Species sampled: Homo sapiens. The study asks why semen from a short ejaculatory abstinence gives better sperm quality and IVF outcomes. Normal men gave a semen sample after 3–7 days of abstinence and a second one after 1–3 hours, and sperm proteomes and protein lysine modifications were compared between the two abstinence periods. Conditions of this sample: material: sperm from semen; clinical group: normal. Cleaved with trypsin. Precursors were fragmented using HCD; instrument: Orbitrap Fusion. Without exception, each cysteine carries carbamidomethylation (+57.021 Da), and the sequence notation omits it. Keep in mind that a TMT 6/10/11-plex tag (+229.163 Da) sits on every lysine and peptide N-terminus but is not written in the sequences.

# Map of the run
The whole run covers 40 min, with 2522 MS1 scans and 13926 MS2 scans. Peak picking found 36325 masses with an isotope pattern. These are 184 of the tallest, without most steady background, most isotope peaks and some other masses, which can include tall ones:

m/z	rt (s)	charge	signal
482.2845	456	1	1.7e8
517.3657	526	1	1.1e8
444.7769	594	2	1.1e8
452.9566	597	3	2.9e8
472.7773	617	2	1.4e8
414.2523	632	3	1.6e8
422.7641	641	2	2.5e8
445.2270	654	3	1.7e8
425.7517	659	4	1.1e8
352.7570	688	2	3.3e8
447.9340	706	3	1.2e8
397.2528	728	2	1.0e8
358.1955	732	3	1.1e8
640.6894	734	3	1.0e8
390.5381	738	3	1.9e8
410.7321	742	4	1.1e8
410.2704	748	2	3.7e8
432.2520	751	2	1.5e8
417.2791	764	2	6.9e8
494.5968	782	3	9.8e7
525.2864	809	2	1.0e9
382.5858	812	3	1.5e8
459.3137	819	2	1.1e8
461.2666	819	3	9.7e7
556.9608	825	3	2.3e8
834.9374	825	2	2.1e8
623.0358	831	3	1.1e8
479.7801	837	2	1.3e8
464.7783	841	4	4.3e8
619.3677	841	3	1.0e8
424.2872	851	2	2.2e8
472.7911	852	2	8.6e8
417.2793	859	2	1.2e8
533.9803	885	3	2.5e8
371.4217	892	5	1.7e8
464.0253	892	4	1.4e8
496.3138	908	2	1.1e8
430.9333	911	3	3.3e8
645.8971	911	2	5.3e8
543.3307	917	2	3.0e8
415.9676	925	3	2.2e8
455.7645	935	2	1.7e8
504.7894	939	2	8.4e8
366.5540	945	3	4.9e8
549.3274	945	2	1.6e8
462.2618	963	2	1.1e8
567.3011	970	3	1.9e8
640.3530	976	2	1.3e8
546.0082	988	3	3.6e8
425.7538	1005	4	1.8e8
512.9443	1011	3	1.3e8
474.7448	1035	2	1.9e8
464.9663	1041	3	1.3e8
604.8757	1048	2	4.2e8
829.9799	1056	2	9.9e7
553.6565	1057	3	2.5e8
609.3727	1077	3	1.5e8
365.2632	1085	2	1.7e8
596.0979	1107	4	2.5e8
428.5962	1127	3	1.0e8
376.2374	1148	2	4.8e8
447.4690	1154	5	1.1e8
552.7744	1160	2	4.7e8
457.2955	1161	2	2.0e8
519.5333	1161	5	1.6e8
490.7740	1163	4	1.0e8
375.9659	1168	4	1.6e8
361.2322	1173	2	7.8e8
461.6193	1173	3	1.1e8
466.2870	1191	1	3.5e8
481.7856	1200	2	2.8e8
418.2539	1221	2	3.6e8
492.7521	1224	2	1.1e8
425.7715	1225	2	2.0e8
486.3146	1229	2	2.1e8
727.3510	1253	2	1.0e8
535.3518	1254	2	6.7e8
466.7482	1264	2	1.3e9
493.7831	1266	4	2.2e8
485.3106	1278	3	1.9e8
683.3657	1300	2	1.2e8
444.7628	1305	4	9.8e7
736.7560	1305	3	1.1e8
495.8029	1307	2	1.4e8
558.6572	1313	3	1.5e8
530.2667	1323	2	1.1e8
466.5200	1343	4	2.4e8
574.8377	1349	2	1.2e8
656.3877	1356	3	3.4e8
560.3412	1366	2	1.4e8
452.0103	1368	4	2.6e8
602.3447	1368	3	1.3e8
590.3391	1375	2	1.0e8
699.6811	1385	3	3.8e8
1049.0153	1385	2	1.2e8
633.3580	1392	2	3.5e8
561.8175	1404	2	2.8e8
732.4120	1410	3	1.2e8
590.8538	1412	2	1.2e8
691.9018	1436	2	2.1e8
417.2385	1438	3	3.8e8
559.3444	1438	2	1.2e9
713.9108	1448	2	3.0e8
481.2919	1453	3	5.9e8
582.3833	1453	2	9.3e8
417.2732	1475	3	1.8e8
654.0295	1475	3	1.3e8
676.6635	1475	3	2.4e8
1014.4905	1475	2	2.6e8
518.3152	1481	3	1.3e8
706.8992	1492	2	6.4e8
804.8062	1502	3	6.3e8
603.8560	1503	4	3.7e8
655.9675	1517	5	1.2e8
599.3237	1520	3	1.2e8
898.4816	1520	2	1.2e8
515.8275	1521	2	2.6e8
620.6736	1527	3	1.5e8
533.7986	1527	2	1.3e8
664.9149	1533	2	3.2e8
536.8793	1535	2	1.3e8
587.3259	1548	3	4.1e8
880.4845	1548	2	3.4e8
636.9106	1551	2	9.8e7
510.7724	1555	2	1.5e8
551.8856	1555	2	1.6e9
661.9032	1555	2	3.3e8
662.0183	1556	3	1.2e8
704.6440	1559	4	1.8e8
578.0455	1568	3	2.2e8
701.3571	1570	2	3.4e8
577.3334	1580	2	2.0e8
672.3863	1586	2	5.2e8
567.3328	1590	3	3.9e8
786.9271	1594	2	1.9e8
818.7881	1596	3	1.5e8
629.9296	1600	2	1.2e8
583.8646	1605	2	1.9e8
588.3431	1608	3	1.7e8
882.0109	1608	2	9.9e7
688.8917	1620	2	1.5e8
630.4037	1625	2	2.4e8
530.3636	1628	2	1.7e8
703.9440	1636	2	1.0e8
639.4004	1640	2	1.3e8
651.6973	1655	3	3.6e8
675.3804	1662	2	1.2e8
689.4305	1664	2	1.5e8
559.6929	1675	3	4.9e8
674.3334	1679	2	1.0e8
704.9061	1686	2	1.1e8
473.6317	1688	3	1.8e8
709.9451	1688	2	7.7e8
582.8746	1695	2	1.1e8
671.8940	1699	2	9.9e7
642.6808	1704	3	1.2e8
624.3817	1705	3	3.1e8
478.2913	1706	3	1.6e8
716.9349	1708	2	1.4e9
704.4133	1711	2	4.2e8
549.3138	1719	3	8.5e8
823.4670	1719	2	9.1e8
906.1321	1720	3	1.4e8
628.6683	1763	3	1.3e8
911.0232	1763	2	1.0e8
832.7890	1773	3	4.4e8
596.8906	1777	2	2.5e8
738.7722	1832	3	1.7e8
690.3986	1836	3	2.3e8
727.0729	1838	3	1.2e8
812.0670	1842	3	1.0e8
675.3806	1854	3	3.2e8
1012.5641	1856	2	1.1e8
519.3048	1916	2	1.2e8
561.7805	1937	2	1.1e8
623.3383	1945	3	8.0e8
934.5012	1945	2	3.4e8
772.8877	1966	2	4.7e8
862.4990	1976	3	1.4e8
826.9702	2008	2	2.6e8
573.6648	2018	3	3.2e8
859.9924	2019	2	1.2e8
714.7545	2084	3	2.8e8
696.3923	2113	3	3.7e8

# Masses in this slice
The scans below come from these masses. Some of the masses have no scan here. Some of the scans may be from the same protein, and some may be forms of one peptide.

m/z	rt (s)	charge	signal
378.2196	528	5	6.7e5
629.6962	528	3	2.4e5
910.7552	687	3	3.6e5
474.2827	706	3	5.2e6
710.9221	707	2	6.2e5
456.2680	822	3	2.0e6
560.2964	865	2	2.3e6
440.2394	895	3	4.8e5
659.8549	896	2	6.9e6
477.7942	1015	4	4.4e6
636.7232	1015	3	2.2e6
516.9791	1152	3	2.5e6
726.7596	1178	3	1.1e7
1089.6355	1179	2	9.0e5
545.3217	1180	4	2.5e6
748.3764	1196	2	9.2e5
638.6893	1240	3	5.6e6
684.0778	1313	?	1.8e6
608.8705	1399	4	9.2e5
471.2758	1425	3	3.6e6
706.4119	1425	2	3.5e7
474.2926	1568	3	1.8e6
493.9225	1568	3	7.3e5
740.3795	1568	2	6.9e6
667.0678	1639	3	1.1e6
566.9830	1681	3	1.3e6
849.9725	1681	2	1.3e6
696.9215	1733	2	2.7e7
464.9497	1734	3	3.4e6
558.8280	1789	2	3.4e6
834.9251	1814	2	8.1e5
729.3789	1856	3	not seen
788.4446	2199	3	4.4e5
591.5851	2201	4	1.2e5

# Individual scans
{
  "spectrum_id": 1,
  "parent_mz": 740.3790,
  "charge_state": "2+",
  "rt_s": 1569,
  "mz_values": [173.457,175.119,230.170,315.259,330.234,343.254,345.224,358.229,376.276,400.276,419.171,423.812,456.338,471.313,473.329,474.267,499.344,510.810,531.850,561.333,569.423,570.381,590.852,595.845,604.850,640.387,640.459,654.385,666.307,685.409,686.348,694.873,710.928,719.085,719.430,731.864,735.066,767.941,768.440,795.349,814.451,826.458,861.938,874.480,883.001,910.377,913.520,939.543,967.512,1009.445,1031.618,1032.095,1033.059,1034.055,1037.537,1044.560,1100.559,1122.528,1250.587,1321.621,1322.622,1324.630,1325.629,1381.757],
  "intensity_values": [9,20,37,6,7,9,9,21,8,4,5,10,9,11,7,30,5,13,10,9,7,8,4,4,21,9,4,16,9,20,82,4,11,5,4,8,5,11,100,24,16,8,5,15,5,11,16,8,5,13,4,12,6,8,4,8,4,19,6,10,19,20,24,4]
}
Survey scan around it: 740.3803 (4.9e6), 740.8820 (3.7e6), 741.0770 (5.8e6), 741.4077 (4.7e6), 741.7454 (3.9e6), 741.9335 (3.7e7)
What each peak is: y1 at 175.119; whole tag at 230.170; a1 at 330.234; b1 at 358.229; y3-NH3 at 419.171; b2 at 471.313; b3 at 570.381; y5 at 666.307; b4 at 685.409; precursor-NH3 2+ at 731.864; y6 at 795.349; b5 at 814.451; y7 at 910.377; b6 at 913.520; y8 at 1009.445; b7 at 1044.560; y9 at 1122.528
Likeliest peptide: QLVDEVMCTR, secure
Source protein: Cilia- and flagella-associated protein 53 (CFAP53, Q96M91)

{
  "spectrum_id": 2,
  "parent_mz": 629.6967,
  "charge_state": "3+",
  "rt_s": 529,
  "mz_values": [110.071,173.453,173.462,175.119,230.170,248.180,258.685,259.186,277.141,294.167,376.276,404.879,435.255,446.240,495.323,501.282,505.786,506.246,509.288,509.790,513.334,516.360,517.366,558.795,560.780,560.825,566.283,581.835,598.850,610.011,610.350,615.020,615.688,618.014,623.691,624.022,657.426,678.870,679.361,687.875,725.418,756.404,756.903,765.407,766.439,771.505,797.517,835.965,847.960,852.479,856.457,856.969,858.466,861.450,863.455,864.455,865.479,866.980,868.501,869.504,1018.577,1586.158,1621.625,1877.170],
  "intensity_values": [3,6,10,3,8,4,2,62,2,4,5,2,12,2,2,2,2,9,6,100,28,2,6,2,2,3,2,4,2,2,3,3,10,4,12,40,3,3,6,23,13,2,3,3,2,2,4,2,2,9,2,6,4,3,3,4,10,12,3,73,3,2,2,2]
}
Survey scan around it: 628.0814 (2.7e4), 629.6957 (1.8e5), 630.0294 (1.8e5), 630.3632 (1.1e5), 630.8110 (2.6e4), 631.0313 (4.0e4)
What each peak is: immonium H at 110.071; whole tag at 230.170; int(HR) at 294.167; y1 at 376.276; b6 2+ at 435.255; y2-H2O at 495.323; y6-NH3 2+ at 501.282; int(RPDH) at 506.246; y6 2+ at 509.790; y2 at 513.334; y7-NH3 2+ at 558.795; b8 2+ at 581.835; y3-H2O at 610.350; precursor-H2O 3+ at 623.691; precursor-NH3 3+ at 624.022; b4 at 657.426; b10-H2O 2+ at 678.870; b10-NH3 2+ at 679.361; b10 2+ at 687.875; y4 at 725.418; b11 2+ at 756.404; b11 2+ 13C at 756.903; b6-NH3 at 852.479; b6 at 869.504; y6 at 1018.577
Likeliest peptide: TGLRPDHRPDHK, probable
Source protein: Testis-specific serine/threonine-protein kinase 2 (TSSK2, Q96PF2)

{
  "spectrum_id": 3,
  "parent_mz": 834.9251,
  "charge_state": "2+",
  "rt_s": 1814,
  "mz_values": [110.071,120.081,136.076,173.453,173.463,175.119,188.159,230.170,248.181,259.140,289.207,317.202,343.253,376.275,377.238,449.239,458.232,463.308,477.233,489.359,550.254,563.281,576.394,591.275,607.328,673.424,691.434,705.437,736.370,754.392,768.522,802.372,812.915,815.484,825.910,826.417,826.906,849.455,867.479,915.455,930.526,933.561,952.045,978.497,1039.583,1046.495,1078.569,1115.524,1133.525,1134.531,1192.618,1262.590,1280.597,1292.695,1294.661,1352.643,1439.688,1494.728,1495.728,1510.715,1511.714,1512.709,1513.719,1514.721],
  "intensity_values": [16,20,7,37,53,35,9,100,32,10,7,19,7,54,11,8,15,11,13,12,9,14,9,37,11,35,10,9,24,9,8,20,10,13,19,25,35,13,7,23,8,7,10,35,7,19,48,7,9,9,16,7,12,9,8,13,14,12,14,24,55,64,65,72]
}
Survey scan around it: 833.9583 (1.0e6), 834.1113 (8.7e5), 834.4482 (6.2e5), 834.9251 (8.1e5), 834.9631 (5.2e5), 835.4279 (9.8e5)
What each peak is: immonium F at 120.081; y1 at 175.119; whole tag at 230.170; y2-NH3 at 259.140; a1 at 289.207; b1 at 317.202; a2 at 449.239; b2 at 477.233; a3 at 563.281; b3 at 591.275; y6 at 754.392; b5 at 802.372; precursor-H2O 2+ at 825.910; precursor-NH3 2+ at 826.417; y7 at 867.479; b6 at 915.455; b7 at 1046.495; y9 at 1078.569; b8-H2O at 1115.524; b8 at 1133.525; b8 13C at 1134.531; y10 at 1192.618; b9-H2O at 1262.590; b9 at 1280.597; y11 at 1352.643; b11 at 1494.728; b11 13C at 1495.728
Likeliest peptide: SCNPNLMSFITR, secure
Source protein: Serine incorporator 3 (SERINC3, Q13530)

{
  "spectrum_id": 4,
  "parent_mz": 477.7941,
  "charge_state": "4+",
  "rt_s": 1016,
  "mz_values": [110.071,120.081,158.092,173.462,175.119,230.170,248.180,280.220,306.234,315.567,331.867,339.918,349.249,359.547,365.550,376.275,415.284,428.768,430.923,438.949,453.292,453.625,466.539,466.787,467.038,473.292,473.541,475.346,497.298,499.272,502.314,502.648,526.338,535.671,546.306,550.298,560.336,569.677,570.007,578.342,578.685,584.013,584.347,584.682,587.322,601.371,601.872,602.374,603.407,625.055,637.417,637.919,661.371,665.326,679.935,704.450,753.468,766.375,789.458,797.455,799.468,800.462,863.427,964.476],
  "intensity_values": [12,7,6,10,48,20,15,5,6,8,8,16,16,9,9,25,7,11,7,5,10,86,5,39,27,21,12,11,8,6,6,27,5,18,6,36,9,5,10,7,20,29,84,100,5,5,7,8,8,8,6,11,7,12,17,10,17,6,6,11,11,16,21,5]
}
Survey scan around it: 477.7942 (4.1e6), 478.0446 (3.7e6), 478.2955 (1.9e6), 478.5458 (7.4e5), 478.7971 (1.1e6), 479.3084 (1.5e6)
What each peak is: immonium F at 120.081; y1-NH3 at 158.092; y1 at 175.119; whole tag at 230.170; b2 3+ at 315.567; b3 3+ at 349.249; b5 3+ at 415.284; b6 3+ at 453.625; precursor-H2O 4+ at 473.292; precursor-NH3 4+ at 473.541; b7 3+ at 502.648; b8 3+ at 535.671; y4 at 550.298; b9 3+ at 578.685; y9 2+ at 661.371; y5 at 665.326; b6 2+ at 679.935; b7 2+ at 753.468; y6 at 766.375; y7 at 863.427; y8 at 964.476
Likeliest peptide: KKTPTDFVER, secure
Source protein: Testis-specific serine/threonine-protein kinase 2 (TSSK2, Q96PF2)

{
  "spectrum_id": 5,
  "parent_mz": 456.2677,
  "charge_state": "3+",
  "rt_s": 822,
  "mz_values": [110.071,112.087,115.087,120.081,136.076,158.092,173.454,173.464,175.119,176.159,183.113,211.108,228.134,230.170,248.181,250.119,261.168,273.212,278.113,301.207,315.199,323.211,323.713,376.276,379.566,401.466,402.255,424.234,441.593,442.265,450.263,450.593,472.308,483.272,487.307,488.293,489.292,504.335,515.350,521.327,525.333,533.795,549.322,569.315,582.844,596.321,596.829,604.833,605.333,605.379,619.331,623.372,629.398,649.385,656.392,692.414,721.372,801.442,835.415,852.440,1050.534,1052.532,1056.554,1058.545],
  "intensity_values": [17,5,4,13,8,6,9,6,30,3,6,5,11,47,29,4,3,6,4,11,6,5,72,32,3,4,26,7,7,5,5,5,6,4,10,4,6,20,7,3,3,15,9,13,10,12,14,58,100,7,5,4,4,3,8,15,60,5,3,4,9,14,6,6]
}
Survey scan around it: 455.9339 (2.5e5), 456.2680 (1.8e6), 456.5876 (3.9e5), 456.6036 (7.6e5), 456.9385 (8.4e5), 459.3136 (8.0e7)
What each peak is: immonium R-NH3 at 112.087; immonium F at 120.081; y1-NH3 at 158.092; y1 at 175.119; whole tag at 230.170; a1 at 273.212; b1 at 301.207; y3-NH3 2+ at 315.199; y3 2+ at 323.713; b2 at 402.255; precursor-H2O 3+ at 450.263; precursor-NH3 3+ at 450.593; y6 2+ at 483.272; y2-NH3 at 515.350; a3 at 521.327; y7 2+ at 533.795; b3 at 549.322; y3-NH3 at 629.398; b5 at 721.372; y5-NH3 at 801.442; b6 at 835.415
Likeliest peptide: ATFGDNKR, secure
Source protein: Prolyl endopeptidase-like (PREPL, Q4J6C6)

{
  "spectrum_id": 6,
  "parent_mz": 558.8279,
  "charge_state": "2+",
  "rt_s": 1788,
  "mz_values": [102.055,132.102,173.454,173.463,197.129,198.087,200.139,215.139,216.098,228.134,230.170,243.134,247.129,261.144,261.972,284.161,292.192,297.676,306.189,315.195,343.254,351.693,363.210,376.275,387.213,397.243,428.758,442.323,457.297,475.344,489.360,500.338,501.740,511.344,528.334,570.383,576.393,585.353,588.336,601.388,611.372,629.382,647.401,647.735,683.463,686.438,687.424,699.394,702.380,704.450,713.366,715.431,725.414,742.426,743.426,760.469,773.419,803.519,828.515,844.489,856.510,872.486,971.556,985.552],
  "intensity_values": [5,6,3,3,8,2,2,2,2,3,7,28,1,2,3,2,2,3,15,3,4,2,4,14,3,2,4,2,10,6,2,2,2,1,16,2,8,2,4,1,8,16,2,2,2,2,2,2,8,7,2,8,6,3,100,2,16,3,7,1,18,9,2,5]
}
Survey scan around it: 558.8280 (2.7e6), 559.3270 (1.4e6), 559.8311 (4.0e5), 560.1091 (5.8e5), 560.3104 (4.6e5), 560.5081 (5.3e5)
What each peak is: immonium E at 102.055; y1 at 132.102; int(TN-H2O) at 198.087; int(NI-CO) at 200.139; int(TN) at 216.098; int(NI) at 228.134; whole tag at 230.170; y2-H2O at 243.134; y2 at 261.144; b1 at 343.254; b2 at 457.297; a3 at 500.338; b3 at 528.334; a4 at 601.388; b4-H2O at 611.372; b4 at 629.382; a5 at 715.431; b5-H2O at 725.414; b5 at 743.426; a6 at 828.515; b6 at 856.510; b7 at 985.552
Likeliest peptide: LNATNIEL, secure
Source protein: Proteasome subunit alpha type-5 (PSMA5, P28066)

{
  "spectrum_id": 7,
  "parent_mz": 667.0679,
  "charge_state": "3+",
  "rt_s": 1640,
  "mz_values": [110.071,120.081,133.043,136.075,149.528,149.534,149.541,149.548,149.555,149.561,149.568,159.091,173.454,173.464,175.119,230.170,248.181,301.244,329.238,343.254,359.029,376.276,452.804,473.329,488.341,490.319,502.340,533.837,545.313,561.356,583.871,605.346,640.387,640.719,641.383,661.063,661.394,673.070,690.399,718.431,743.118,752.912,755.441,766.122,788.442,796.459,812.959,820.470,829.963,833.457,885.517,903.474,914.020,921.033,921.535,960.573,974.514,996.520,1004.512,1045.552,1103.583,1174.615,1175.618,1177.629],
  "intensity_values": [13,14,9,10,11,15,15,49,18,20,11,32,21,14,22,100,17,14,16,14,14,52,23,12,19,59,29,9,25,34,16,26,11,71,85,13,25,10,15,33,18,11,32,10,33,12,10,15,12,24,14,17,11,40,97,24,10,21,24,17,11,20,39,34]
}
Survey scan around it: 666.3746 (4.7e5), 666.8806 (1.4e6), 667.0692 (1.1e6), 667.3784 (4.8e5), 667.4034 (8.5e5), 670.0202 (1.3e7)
What each peak is: immonium F at 120.081; immonium Y at 136.075; whole tag at 230.170; b1 at 343.254; y1 at 376.276; b4 2+ at 452.804; y2 at 490.319; b5 2+ at 502.340; b6 2+ at 583.871; y3 at 605.346; b7 2+ at 641.383; precursor-H2O 3+ at 661.063; precursor-NH3 3+ at 661.394; y4 at 718.431; b9 2+ at 755.441; y5 at 833.457; y6 at 996.520
Likeliest peptide: LKFGVYDIDNK, secure
Source protein: Copine-3 (CPNE3, O75131)

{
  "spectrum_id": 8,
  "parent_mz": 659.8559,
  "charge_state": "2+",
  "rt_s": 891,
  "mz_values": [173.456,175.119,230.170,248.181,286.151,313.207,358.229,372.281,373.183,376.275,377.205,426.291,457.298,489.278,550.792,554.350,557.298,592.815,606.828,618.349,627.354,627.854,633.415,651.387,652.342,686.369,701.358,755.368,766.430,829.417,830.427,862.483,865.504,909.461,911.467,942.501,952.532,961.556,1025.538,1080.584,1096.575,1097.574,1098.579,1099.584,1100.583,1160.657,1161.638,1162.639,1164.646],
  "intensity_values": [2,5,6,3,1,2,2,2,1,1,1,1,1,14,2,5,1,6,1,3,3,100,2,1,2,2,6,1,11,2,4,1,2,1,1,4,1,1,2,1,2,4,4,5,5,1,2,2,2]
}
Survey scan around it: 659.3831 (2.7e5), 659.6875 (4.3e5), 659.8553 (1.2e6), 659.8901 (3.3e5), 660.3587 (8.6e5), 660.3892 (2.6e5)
What each peak is: y1 at 175.119; whole tag at 230.170; y2-NH3 at 286.151; y3-NH3 at 373.183; b1 at 377.205; b2-CH4SO at 426.291; y4 at 489.278; b3-CH4SO at 554.350; b3 at 618.349; precursor-CH4SO 2+ at 627.854; y6 at 701.358; b5-CH4SO at 766.430; y7 at 829.417; b5 at 830.427; b6-CH4SO at 865.504; y8 at 942.501; b7-CH4SO at 952.532; b8-CH4SO at 1080.584
Likeliest peptide: M(+15.99)LQPDVSQR, secure
Source protein: Testis-specific serine/threonine-protein kinase 2 (TSSK2, Q96PF2)

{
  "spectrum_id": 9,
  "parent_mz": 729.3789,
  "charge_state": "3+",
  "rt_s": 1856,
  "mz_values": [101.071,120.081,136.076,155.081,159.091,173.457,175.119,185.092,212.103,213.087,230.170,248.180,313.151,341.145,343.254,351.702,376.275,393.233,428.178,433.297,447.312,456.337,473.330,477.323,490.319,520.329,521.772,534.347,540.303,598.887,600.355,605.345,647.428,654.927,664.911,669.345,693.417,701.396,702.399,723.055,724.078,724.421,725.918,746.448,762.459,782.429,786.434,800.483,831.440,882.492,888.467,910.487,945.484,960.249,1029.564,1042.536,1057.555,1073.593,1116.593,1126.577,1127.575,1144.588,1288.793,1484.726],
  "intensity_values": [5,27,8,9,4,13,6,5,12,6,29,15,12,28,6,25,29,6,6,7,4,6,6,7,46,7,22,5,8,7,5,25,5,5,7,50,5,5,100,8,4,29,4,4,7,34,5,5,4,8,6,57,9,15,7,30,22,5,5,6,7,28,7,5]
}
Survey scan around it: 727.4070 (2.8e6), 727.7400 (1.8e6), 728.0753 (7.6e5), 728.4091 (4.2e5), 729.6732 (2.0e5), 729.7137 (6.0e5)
What each peak is: immonium Q at 101.071; immonium F at 120.081; immonium Y at 136.076; int(PG) at 155.081; int(SP) at 185.092; int(PGG) at 212.103; int(PD) at 213.087; whole tag at 230.170; int(PGGE) at 341.145; y5 2+ at 351.702; y1 at 376.275; b1 at 393.233; y2 at 433.297; y3 at 490.319; y9 2+ at 521.772; b2 at 540.303; y4 at 605.345; b3 at 669.345; y5 at 702.399; b4 at 782.429; y6 at 831.440; a5 at 882.492; y7 at 888.467; b5 at 910.487; y8 at 945.484; a6 at 1029.564; y9 at 1042.536; b6 at 1057.555; a7 at 1116.593; b7-H2O at 1126.577; b7-H2O 13C at 1127.575; b7 at 1144.588; b11 at 1484.726
Likeliest peptide: YFEIQFSPGGEPDGGK, secure
Source protein: Unconventional myosin-Ie (MYO1E, Q12965)

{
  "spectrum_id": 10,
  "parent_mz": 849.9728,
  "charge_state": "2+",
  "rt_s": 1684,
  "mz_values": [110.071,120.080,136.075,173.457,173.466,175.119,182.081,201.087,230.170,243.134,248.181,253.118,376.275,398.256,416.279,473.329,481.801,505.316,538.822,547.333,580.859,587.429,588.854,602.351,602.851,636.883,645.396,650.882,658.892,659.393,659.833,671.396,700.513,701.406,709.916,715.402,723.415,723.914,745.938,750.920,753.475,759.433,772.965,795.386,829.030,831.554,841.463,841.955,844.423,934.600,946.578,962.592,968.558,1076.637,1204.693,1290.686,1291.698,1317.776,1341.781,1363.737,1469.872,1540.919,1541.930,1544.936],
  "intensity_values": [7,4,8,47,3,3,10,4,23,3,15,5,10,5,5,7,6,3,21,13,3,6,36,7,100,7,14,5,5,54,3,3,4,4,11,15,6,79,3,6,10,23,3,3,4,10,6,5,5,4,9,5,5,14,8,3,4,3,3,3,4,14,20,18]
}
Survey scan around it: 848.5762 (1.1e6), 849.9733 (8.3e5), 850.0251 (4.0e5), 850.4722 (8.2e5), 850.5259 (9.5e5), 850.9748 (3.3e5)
What each peak is: immonium Y at 136.075; y1 at 182.081; int(EA) at 201.087; whole tag at 230.170; int(LE) at 243.134; y2 at 253.118; b5 2+ at 538.822; b1 at 587.429; b6 2+ at 602.851; b7-NH3 2+ at 650.882; b7 2+ at 659.393; b2 at 700.513; b8-NH3 2+ at 715.402; b8 2+ at 723.914; b9-NH3 2+ at 750.920; b9 2+ at 759.433; b3 at 831.554; precursor-NH3 2+ at 841.463; a4 at 934.600; b4 at 962.592; b5 at 1076.637; b6 at 1204.693; b7 at 1317.776
Likeliest peptide: KLMMNQLEAY, secure
Source protein: Mitochondrial ornithine transporter 1 (SLC25A15, Q9Y619)

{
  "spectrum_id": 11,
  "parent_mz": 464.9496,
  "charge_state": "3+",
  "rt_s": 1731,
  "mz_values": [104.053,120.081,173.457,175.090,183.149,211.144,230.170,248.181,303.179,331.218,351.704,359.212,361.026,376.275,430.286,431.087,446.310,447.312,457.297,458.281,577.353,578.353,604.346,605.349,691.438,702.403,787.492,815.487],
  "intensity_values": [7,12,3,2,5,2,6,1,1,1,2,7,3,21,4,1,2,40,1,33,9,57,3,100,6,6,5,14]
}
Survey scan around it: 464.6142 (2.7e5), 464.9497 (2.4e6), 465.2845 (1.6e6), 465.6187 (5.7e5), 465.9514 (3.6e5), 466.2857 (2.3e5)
What each peak is: immonium M at 104.053; immonium F at 120.081; int(PI-CO) at 183.149; int(PI) at 211.144; whole tag at 230.170; a1 at 331.218; b1 at 359.212; y1 at 376.275; a2 at 430.286; y2 at 447.312; b2 at 458.281; a3 at 577.353; y3 at 578.353; b3 at 605.349; y4 at 691.438; b4 at 702.403; a5 at 787.492; b5 at 815.487
Likeliest peptide: EVFPIMAK, secure
Source protein: Mannose-1-phosphate guanylyltransferase catalytic subunit beta (GMPPB, Q9Y5P6)

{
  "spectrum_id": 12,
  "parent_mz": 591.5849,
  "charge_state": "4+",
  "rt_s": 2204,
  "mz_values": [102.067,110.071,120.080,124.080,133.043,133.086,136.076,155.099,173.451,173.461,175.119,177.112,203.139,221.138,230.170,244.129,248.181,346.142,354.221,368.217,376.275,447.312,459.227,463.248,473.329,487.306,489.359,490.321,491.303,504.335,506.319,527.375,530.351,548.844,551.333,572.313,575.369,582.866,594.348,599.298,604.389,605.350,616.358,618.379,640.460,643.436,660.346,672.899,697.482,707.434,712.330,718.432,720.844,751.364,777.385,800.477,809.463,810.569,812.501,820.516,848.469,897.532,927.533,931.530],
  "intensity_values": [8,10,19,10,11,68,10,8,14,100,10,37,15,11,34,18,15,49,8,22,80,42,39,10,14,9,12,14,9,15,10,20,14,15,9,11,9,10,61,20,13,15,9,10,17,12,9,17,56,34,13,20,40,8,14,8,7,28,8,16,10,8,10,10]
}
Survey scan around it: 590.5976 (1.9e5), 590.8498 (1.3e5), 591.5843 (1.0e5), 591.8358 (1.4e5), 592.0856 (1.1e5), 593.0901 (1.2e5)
What each peak is: whole tag at 230.170; y1 at 376.275; y2-NH3 at 487.306; y2 at 504.335; b3 at 527.375; y3 at 575.369; y9 2+ at 599.298; b4 at 640.460; b5 at 697.482; y11-NH3 2+ at 712.330; y11 2+ at 720.844; y12 2+ at 777.385; b6 at 810.569
Likeliest peptide: ILAIGLINEALDEGDAQK with a sodium ion in place of a proton (+21.982 Da); the site is not settled, probable
Source protein: Ras GTPase-activating-like protein IQGAP1 (IQGAP1, P46940)

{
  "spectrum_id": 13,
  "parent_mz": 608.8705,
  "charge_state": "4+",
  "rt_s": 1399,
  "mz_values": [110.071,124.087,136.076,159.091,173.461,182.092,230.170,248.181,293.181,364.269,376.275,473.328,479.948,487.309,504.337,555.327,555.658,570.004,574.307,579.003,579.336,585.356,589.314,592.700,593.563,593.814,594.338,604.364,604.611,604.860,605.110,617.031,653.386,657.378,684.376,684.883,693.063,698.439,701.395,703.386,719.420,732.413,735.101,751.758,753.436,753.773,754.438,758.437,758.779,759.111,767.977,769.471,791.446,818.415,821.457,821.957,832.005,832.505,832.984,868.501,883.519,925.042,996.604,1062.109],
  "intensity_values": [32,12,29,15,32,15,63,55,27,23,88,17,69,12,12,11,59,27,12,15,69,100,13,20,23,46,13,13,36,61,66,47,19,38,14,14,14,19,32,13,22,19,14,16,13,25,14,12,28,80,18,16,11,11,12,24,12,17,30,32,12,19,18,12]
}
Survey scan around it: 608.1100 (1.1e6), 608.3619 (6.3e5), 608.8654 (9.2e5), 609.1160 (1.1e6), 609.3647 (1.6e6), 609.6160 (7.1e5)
What each peak is: whole tag at 230.170; y3 3+ at 364.269; y1 at 376.275; y9 3+ at 592.700; precursor-H2O 4+ at 604.364; precursor-NH3 4+ at 604.611; precursor-NH3 4+ 13C at 604.860; precursor-NH3 4+ 13C2 at 605.110; b4 at 657.378; b5-NH3 at 753.436; y7 2+ at 767.977; y8 2+ at 832.005; y8 2+ 13C at 832.505
Likeliest peptide: ALQDLQEEADKKK, uncertain
Source protein: Cilia- and flagella-associated protein 53 (CFAP53, Q96M91), if the peptide is right

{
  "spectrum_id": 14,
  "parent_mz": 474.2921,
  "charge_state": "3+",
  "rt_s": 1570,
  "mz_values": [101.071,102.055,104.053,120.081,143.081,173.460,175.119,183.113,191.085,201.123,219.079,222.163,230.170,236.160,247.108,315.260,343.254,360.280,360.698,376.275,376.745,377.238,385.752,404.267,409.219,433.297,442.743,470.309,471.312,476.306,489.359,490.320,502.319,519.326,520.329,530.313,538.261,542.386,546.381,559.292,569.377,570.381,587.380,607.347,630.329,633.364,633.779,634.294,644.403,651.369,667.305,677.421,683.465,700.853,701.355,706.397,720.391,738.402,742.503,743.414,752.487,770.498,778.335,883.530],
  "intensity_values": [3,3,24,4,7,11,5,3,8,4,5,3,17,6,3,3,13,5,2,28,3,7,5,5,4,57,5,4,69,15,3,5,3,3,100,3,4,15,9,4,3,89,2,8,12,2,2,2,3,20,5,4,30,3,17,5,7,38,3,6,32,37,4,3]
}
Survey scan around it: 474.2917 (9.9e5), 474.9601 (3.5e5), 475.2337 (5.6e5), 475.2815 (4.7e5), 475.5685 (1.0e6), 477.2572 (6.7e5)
What each peak is: immonium Q at 101.071; immonium M at 104.053; int(LS-H2O) at 183.113; int(SM-CO) at 191.085; int(LS) at 201.123; int(SM) at 219.079; whole tag at 230.170; a1 at 315.260; b1 at 343.254; y5-H2O 2+ at 360.698; y1 at 376.275; y2 at 433.297; b2 at 471.312; y3-H2O at 502.319; y3 at 520.329; a3 at 542.386; b3 at 570.381; y4-H2O at 633.364; y4 at 651.369; b4 at 683.465; y5-H2O at 720.391; y5 at 738.402; a5 at 742.503; b5-H2O at 752.487; b5 at 770.498; b6-H2O at 883.530
Likeliest peptide: IQVLSMSGK, secure
Source protein: Mitochondrial ornithine transporter 1 (SLC25A15, Q9Y619)

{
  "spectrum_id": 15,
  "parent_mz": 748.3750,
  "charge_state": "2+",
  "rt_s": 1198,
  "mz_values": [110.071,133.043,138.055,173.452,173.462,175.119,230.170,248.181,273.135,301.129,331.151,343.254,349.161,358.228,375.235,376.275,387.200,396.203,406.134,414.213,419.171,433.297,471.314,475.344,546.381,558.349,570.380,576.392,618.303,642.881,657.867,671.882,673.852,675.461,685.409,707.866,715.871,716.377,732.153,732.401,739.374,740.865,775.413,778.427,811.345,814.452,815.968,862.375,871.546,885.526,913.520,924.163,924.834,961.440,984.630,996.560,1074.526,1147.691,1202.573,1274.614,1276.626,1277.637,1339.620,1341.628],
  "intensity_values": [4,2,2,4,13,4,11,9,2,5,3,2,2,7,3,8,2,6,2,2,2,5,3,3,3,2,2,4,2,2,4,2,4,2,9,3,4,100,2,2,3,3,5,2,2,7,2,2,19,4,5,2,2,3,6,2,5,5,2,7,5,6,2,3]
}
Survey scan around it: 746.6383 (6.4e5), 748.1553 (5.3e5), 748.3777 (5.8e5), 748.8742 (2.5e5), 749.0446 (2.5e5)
Compared with scan 1, the neutral mass is about 15.99 Da heavier. Recurring here: that scan's b1, b2, b3, b4, b5, b6 and y1. Shifted by that mass: that scan's y6 to 811.345.
What each peak is: immonium C(cam) at 133.043; y1 at 175.119; whole tag at 230.170; b1 at 358.228; y3-NH3 at 419.171; b2 at 471.314; b3 at 570.380; y5-CH4SO at 618.303; b4 at 685.409; precursor-CH4SO 2+ at 716.377; precursor-H2O 2+ at 739.374; y6 at 811.345; b5 at 814.452; y7-CH4SO at 862.375; a6 at 885.526; b6 at 913.520; y8-CH4SO at 961.440; b7-CH4SO at 996.560; y9-CH4SO at 1074.526; b8-H2O at 1202.573
Likeliest peptide: QLVDEVM(+15.99)CTR, probable
Source protein: Cilia- and flagella-associated protein 53 (CFAP53, Q96M91)

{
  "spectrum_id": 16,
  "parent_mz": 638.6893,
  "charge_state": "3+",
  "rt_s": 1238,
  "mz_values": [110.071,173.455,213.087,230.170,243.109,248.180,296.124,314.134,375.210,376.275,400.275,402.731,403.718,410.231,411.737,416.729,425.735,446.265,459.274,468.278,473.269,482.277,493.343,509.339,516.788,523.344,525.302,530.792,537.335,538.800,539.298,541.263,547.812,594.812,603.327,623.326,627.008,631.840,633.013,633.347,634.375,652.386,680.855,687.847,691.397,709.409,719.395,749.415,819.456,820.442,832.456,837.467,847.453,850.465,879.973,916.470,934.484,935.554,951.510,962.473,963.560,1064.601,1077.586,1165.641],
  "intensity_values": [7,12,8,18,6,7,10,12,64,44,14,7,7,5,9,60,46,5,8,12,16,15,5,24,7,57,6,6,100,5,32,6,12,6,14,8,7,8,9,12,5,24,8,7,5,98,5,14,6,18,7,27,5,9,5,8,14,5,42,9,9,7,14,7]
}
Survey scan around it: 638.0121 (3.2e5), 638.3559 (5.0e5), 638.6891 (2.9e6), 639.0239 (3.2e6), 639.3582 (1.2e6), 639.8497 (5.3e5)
What each peak is: immonium H at 110.071; int(PD) at 213.087; whole tag at 230.170; int(NQ) at 243.109; int(PDT-H2O) at 296.124; int(PDT) at 314.134; b5 2+ at 375.210; y1 at 376.275; b2 at 400.275; y5-H2O 2+ at 410.231; b6-H2O 2+ at 416.729; b6 2+ at 425.735; b7-H2O 2+ at 473.269; b7 2+ at 482.277; a3 at 509.339; y2 at 523.344; b3 at 537.335; b8 2+ at 539.298; int(PDTLN) at 541.263; b9-NH3 2+ at 594.812; b9 2+ at 603.327; b10-NH3 2+ at 623.326; b10 2+ at 631.840; precursor-NH3 3+ at 633.013; precursor-NH3 3+ 13C at 633.347; y3-H2O at 634.375; y3 at 652.386; y10-NH3 2+ at 680.855; b11-NH3 2+ at 687.847; y4-H2O at 691.397; y4 at 709.409; b5 at 749.415; y5-H2O at 819.456; y5-NH3 at 820.442; b6-H2O at 832.456; y5 at 837.467; b6 at 850.465; y6-NH3 at 934.484; y6 at 951.510; y7 at 1064.601; b8 at 1077.586; y8 at 1165.641
Likeliest peptide: LGHPDTLNQGEFK, secure
Source protein: Protein S100-A9 (S100A9, P06702)

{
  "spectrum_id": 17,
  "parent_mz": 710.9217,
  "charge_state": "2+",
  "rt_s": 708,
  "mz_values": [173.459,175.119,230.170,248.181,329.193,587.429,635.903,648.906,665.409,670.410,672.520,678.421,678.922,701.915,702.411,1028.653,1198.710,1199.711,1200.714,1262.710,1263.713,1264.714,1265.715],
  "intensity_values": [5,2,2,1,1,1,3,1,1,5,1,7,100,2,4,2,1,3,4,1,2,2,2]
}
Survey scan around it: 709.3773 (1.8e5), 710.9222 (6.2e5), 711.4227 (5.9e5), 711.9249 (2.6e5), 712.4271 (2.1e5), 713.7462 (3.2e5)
What each peak is: y1 at 175.119; whole tag at 230.170; y3-CH4SO at 329.193; b1 at 587.429; a2 at 672.520; precursor-CH4SO 2+ at 678.922; precursor-H2O 2+ at 701.915; precursor-NH3 2+ at 702.411; b5 at 1028.653
Likeliest peptide: KLEAQAM(+15.99)R, probable
Source protein: Zinc finger protein 777 (ZNF777, Q9ULD5)

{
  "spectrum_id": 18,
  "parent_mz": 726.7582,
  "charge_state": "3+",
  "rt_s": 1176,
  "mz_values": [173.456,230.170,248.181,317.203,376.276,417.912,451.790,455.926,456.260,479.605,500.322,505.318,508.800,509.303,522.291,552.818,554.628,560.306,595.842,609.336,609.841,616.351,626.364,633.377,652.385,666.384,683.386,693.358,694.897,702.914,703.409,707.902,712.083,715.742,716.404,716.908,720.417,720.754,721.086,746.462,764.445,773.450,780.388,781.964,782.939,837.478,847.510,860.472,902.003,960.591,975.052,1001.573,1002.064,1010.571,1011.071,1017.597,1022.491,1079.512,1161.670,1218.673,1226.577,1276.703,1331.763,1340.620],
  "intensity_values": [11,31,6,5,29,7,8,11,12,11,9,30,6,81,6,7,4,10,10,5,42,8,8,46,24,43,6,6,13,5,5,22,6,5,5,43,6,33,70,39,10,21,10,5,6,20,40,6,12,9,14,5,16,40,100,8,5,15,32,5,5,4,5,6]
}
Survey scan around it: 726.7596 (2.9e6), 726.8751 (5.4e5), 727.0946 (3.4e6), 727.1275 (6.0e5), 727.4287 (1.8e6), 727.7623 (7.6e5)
What each peak is: whole tag at 230.170; b1 at 317.203; y1 at 376.276; b4 2+ at 451.790; y2 at 505.318; b5 2+ at 509.303; b6 2+ at 552.818; b7 2+ at 609.841; y3-NH3 at 616.351; y3 at 633.377; b8 2+ at 666.384; b9-H2O 2+ at 707.902; b9 2+ at 716.908; precursor-H2O 3+ at 720.754; precursor-NH3 3+ at 721.086; y4 at 746.462; b10-H2O 2+ at 764.445; b10 2+ at 773.450; b11 2+ at 837.478; y5 at 847.510; b12 2+ at 902.003; y6 at 960.591; b5 at 1017.597; y8 at 1161.670; b7 at 1218.673; y9 at 1276.703; b8 at 1331.763
Likeliest peptide: SVKEDSNLTLQEK, secure
Source protein: Ras GTPase-activating-like protein IQGAP1 (IQGAP1, P46940)

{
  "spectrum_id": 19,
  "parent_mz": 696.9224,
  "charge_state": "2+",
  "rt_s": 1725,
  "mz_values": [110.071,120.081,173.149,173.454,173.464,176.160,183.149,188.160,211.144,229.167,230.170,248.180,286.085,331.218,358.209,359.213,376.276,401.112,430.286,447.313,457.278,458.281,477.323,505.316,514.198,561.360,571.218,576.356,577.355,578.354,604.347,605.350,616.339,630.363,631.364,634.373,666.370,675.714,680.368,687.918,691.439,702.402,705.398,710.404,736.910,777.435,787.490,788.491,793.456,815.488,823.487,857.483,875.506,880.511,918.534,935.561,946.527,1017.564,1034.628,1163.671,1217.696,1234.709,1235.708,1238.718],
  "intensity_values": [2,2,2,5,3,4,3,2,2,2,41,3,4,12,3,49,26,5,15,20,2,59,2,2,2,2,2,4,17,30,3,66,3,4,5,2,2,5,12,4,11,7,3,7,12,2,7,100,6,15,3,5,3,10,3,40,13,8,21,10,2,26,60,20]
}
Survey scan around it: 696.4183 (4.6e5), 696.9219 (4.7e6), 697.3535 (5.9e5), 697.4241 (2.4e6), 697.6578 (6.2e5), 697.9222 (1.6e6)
The same neutral mass as scan 11, in a different charge state and at about the same time. The peaks in common include that scan's b2, b3, b4, b5, y1, y2, y3 and y4.
What each peak is: immonium F at 120.081; int(PI-CO) at 183.149; int(PI) at 211.144; whole tag at 230.170; a1 at 331.218; b1 at 359.213; y1 at 376.276; a2 at 430.286; y2 at 447.313; int(VFPI) at 457.278; b2 at 458.281; a3 at 577.355; y3 at 578.354; b3 at 605.350; precursor-H2O 2+ at 687.918; y4 at 691.439; b4 at 702.402; a5 at 787.490; y5 at 788.491; b5 at 815.488; y6-NH3 at 918.534; y6 at 935.561; b6 at 946.527; b7 at 1017.564; y7 at 1034.628
Likeliest peptide: EVFPIMAK, secure
Source protein: Mannose-1-phosphate guanylyltransferase catalytic subunit beta (GMPPB, Q9Y5P6)

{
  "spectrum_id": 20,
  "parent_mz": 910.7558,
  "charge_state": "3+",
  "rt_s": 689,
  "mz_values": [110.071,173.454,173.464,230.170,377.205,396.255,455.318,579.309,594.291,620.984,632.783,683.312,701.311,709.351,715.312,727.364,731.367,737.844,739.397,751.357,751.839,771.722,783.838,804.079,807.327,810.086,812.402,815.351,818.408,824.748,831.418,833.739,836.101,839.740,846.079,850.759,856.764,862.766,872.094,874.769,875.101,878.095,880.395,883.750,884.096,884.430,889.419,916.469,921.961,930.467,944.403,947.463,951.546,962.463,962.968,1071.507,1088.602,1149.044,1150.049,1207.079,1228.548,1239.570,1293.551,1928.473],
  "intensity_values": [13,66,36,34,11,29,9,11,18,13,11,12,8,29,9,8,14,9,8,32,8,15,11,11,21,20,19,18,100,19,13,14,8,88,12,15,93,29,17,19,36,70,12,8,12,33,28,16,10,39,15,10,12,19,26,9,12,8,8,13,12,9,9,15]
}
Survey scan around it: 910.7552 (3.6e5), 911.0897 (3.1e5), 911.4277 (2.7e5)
What each peak is: immonium H at 110.071; whole tag at 230.170; b1 at 377.205; b3-CH4SO at 579.309; y8-H3PO4 at 709.351; b11 2+ at 715.312; y12-H3PO4 2+ at 739.397; b5-CH4SO at 751.357; b12 2+ at 783.838; y8 at 807.327; b5 at 815.351; precursor-H3PO4 3+ at 878.095; b6-CH4SO at 880.395; precursor-CH4SO 3+ at 889.419; b6 at 944.403; b13 2+ at 962.463; b13 2+ 13C at 962.968; b10-CH4SO at 1228.548
Likeliest peptide: M(+15.99)HEGDEGPGHHHKPGLGEGT(+79.97)P, favoured
Source protein: Protein S100-A9 (S100A9, P06702), if the peptide is right

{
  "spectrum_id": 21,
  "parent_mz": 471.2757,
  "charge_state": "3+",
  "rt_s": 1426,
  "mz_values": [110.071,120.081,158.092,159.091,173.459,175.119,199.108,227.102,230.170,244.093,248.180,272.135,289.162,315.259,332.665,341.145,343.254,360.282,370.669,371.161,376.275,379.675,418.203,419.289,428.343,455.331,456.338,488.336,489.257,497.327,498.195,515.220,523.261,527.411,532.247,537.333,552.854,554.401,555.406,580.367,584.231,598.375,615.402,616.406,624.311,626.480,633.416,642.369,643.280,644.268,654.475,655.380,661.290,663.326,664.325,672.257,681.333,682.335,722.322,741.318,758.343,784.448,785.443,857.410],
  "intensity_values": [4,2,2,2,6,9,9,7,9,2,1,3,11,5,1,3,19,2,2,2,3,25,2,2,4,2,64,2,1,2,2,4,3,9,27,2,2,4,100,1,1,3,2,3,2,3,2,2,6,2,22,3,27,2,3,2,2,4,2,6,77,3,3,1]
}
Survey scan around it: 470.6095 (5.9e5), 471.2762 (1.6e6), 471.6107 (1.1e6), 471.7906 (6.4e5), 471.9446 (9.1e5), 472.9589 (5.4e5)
What each peak is: y1-NH3 at 158.092; y1 at 175.119; int(PE-CO) at 199.108; int(PE) at 227.102; whole tag at 230.170; int(EN) at 244.093; y2-NH3 at 272.135; y2 at 289.162; a1 at 315.259; int(PEN) at 341.145; b1 at 343.254; y6-H2O 2+ at 370.669; y6-NH3 2+ at 371.161; y6 2+ at 379.675; y3 at 418.203; a2 at 428.343; b2 at 456.338; y4-NH3 at 515.220; a3 at 527.411; y4 at 532.247; b3 at 555.406; int(PENEN) at 584.231; a4 at 626.480; y5-H2O at 643.280; y5-NH3 at 644.268; b4 at 654.475; y5 at 661.290; y6-NH3 at 741.318; y6 at 758.343; y7 at 857.410
Likeliest peptide: LLVVPENENR, secure
Source protein: Testis-specific serine/threonine-protein kinase 2 (TSSK2, Q96PF2)

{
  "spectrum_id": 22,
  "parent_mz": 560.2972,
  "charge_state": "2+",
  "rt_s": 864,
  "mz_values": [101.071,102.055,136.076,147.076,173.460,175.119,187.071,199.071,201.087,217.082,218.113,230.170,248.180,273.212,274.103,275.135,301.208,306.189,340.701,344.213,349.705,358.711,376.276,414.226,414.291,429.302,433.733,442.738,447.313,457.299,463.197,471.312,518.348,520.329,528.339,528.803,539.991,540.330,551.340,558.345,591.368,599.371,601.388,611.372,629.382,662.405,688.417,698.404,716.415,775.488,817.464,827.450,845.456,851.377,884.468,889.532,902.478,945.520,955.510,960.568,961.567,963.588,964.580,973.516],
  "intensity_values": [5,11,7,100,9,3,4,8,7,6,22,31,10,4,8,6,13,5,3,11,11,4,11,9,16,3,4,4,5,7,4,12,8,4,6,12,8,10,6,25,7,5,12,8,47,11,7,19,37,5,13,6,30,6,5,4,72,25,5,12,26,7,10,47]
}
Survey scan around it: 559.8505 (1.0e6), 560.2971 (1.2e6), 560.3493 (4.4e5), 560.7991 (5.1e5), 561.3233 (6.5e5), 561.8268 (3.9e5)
What each peak is: immonium Q at 101.071; immonium E at 102.055; y1 at 147.076; int(EG) at 187.071; int(SE-H2O) at 199.071; y2-NH3 at 201.087; int(SE) at 217.082; y2 at 218.113; whole tag at 230.170; a1 at 273.212; int(SEG) at 274.103; y3 at 275.135; b1 at 301.208; b2 at 414.291; b3 at 471.312; b4-H2O at 540.330; b4 at 558.345; a5 at 601.388; b5-H2O at 611.372; b5 at 629.382; a6 at 688.417; b6-H2O at 698.404; b6 at 716.415; a7 at 817.464; b7-H2O at 827.450; b7 at 845.456; b8-H2O at 884.468; b8 at 902.478; a9 at 945.520; b9-H2O at 955.510; b9 at 973.516
Likeliest peptide: AIGSASEGAQ, secure
Source protein: Proteasome subunit alpha type-5 (PSMA5, P28066)

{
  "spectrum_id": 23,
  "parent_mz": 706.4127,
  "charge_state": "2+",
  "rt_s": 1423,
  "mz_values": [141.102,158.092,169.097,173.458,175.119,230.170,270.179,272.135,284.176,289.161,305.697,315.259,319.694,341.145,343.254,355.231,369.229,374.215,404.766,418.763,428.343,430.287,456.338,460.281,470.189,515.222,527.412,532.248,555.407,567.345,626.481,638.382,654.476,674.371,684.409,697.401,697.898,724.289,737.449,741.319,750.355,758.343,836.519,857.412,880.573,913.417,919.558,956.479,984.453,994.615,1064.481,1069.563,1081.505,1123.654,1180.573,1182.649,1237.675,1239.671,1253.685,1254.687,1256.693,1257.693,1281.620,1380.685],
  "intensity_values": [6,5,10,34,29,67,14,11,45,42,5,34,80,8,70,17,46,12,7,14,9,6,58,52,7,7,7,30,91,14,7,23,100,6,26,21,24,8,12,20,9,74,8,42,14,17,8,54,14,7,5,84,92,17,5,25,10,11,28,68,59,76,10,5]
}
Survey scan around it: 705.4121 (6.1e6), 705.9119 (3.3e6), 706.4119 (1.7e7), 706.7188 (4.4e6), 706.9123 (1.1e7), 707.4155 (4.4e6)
Same neutral mass as scan 21, in a different charge state and at about the same time. The peaks in common include that scan's b2, b3, b4, y1, y2, y4, y6 and y7.
What each peak is: y1-NH3 at 158.092; y1 at 175.119; whole tag at 230.170; y2-NH3 at 272.135; y2 at 289.161; a1 at 315.259; int(PEN) at 341.145; b1 at 343.254; a2 at 428.343; b2 at 456.338; int(PENE) at 470.189; y4-NH3 at 515.222; a3 at 527.412; y4 at 532.248; b3 at 555.407; a4 at 626.481; b4 at 654.476; precursor-H2O 2+ at 697.401; precursor-NH3 2+ at 697.898; y6-NH3 at 741.319; y6 at 758.343; y7 at 857.412; b6 at 880.573; y8 at 956.479; b7 at 994.615; y9 at 1069.563; b8 at 1123.654
Likeliest peptide: LLVVPENENR, secure
Source protein: Testis-specific serine/threonine-protein kinase 2 (TSSK2, Q96PF2)

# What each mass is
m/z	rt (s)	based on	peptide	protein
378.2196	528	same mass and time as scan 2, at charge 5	TGLRPDHRPDHK	TSSK2
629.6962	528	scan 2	TGLRPDHRPDHK	TSSK2
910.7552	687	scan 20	M(+15.99)HEGDEGPGHHHKPGLGEGT(+79.97)P (uncertain)	S100A9, if the peptide is right
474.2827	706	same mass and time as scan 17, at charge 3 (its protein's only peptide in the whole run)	KLEAQAM(+15.99)R	ZNF777 (rests on one peptide)
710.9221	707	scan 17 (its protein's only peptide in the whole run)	KLEAQAM(+15.99)R	ZNF777 (rests on one peptide)
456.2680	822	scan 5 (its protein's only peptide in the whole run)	ATFGDNKR	PREPL (rests on one peptide)
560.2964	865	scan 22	AIGSASEGAQ	PSMA5
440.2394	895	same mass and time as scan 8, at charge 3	M(+15.99)LQPDVSQR	TSSK2
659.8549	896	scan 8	M(+15.99)LQPDVSQR	TSSK2
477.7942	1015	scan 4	KKTPTDFVER	TSSK2
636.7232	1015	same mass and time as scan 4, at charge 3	KKTPTDFVER	TSSK2
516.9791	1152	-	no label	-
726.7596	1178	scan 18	SVKEDSNLTLQEK	IQGAP1
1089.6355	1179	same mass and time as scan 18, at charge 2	SVKEDSNLTLQEK	IQGAP1
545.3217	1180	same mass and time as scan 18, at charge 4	SVKEDSNLTLQEK	IQGAP1
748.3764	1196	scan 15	QLVDEVM(+15.99)CTR	CFAP53
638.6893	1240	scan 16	LGHPDTLNQGEFK	S100A9
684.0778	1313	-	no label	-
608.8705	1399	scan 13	ALQDLQEEADKKK (only a guess)	CFAP53, if the peptide is right
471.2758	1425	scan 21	LLVVPENENR	TSSK2
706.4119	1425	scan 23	LLVVPENENR	TSSK2
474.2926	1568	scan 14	IQVLSMSGK	SLC25A15
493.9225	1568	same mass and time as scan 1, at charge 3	QLVDEVMCTR	CFAP53
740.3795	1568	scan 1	QLVDEVMCTR	CFAP53
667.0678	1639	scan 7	LKFGVYDIDNK	CPNE3
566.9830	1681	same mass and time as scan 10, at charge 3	KLMMNQLEAY	SLC25A15
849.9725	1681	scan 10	KLMMNQLEAY	SLC25A15
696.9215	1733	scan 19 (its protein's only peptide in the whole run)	EVFPIMAK	GMPPB (rests on one peptide)
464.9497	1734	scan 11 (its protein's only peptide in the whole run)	EVFPIMAK	GMPPB (rests on one peptide)
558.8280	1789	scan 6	LNATNIEL	PSMA5
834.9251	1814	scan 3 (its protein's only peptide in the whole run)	SCNPNLMSFITR	SERINC3 (rests on one peptide)
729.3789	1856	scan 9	YFEIQFSPGGEPDGGK	MYO1E
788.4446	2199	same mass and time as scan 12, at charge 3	ILAIGLINEALDEGDAQK + a sodium ion in place of a proton (+21.982 Da) (site open)	IQGAP1
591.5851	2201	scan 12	ILAIGLINEALDEGDAQK with a sodium ion in place of a proton (+21.982 Da) (unlocalised)	IQGAP1

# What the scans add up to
- Scans 2, 4, 8, 21 and 23: 4 peptides of Testis-specific serine/threonine-protein kinase 2 (TSSK2, Q96PF2). These scans cover residues 46-55, 252-260, 303-314 and 323-332 of its 358 residues.
- Scans 6 and 22: 2 peptides of Proteasome subunit alpha type-5 (PSMA5, P28066). These scans cover residues 169-178 and 210-217 of its 241 residues.
- Scans 10 and 14: 2 peptides of Mitochondrial ornithine transporter 1 (SLC25A15, Q9Y619). These scans cover residues 237-245 and 292-301 of its 301 residues.
- Scans 12 and 18: 2 peptides of Ras GTPase-activating-like protein IQGAP1 (IQGAP1, P46940). These scans cover residues 539-556 and 1443-1455 of its 1657 residues.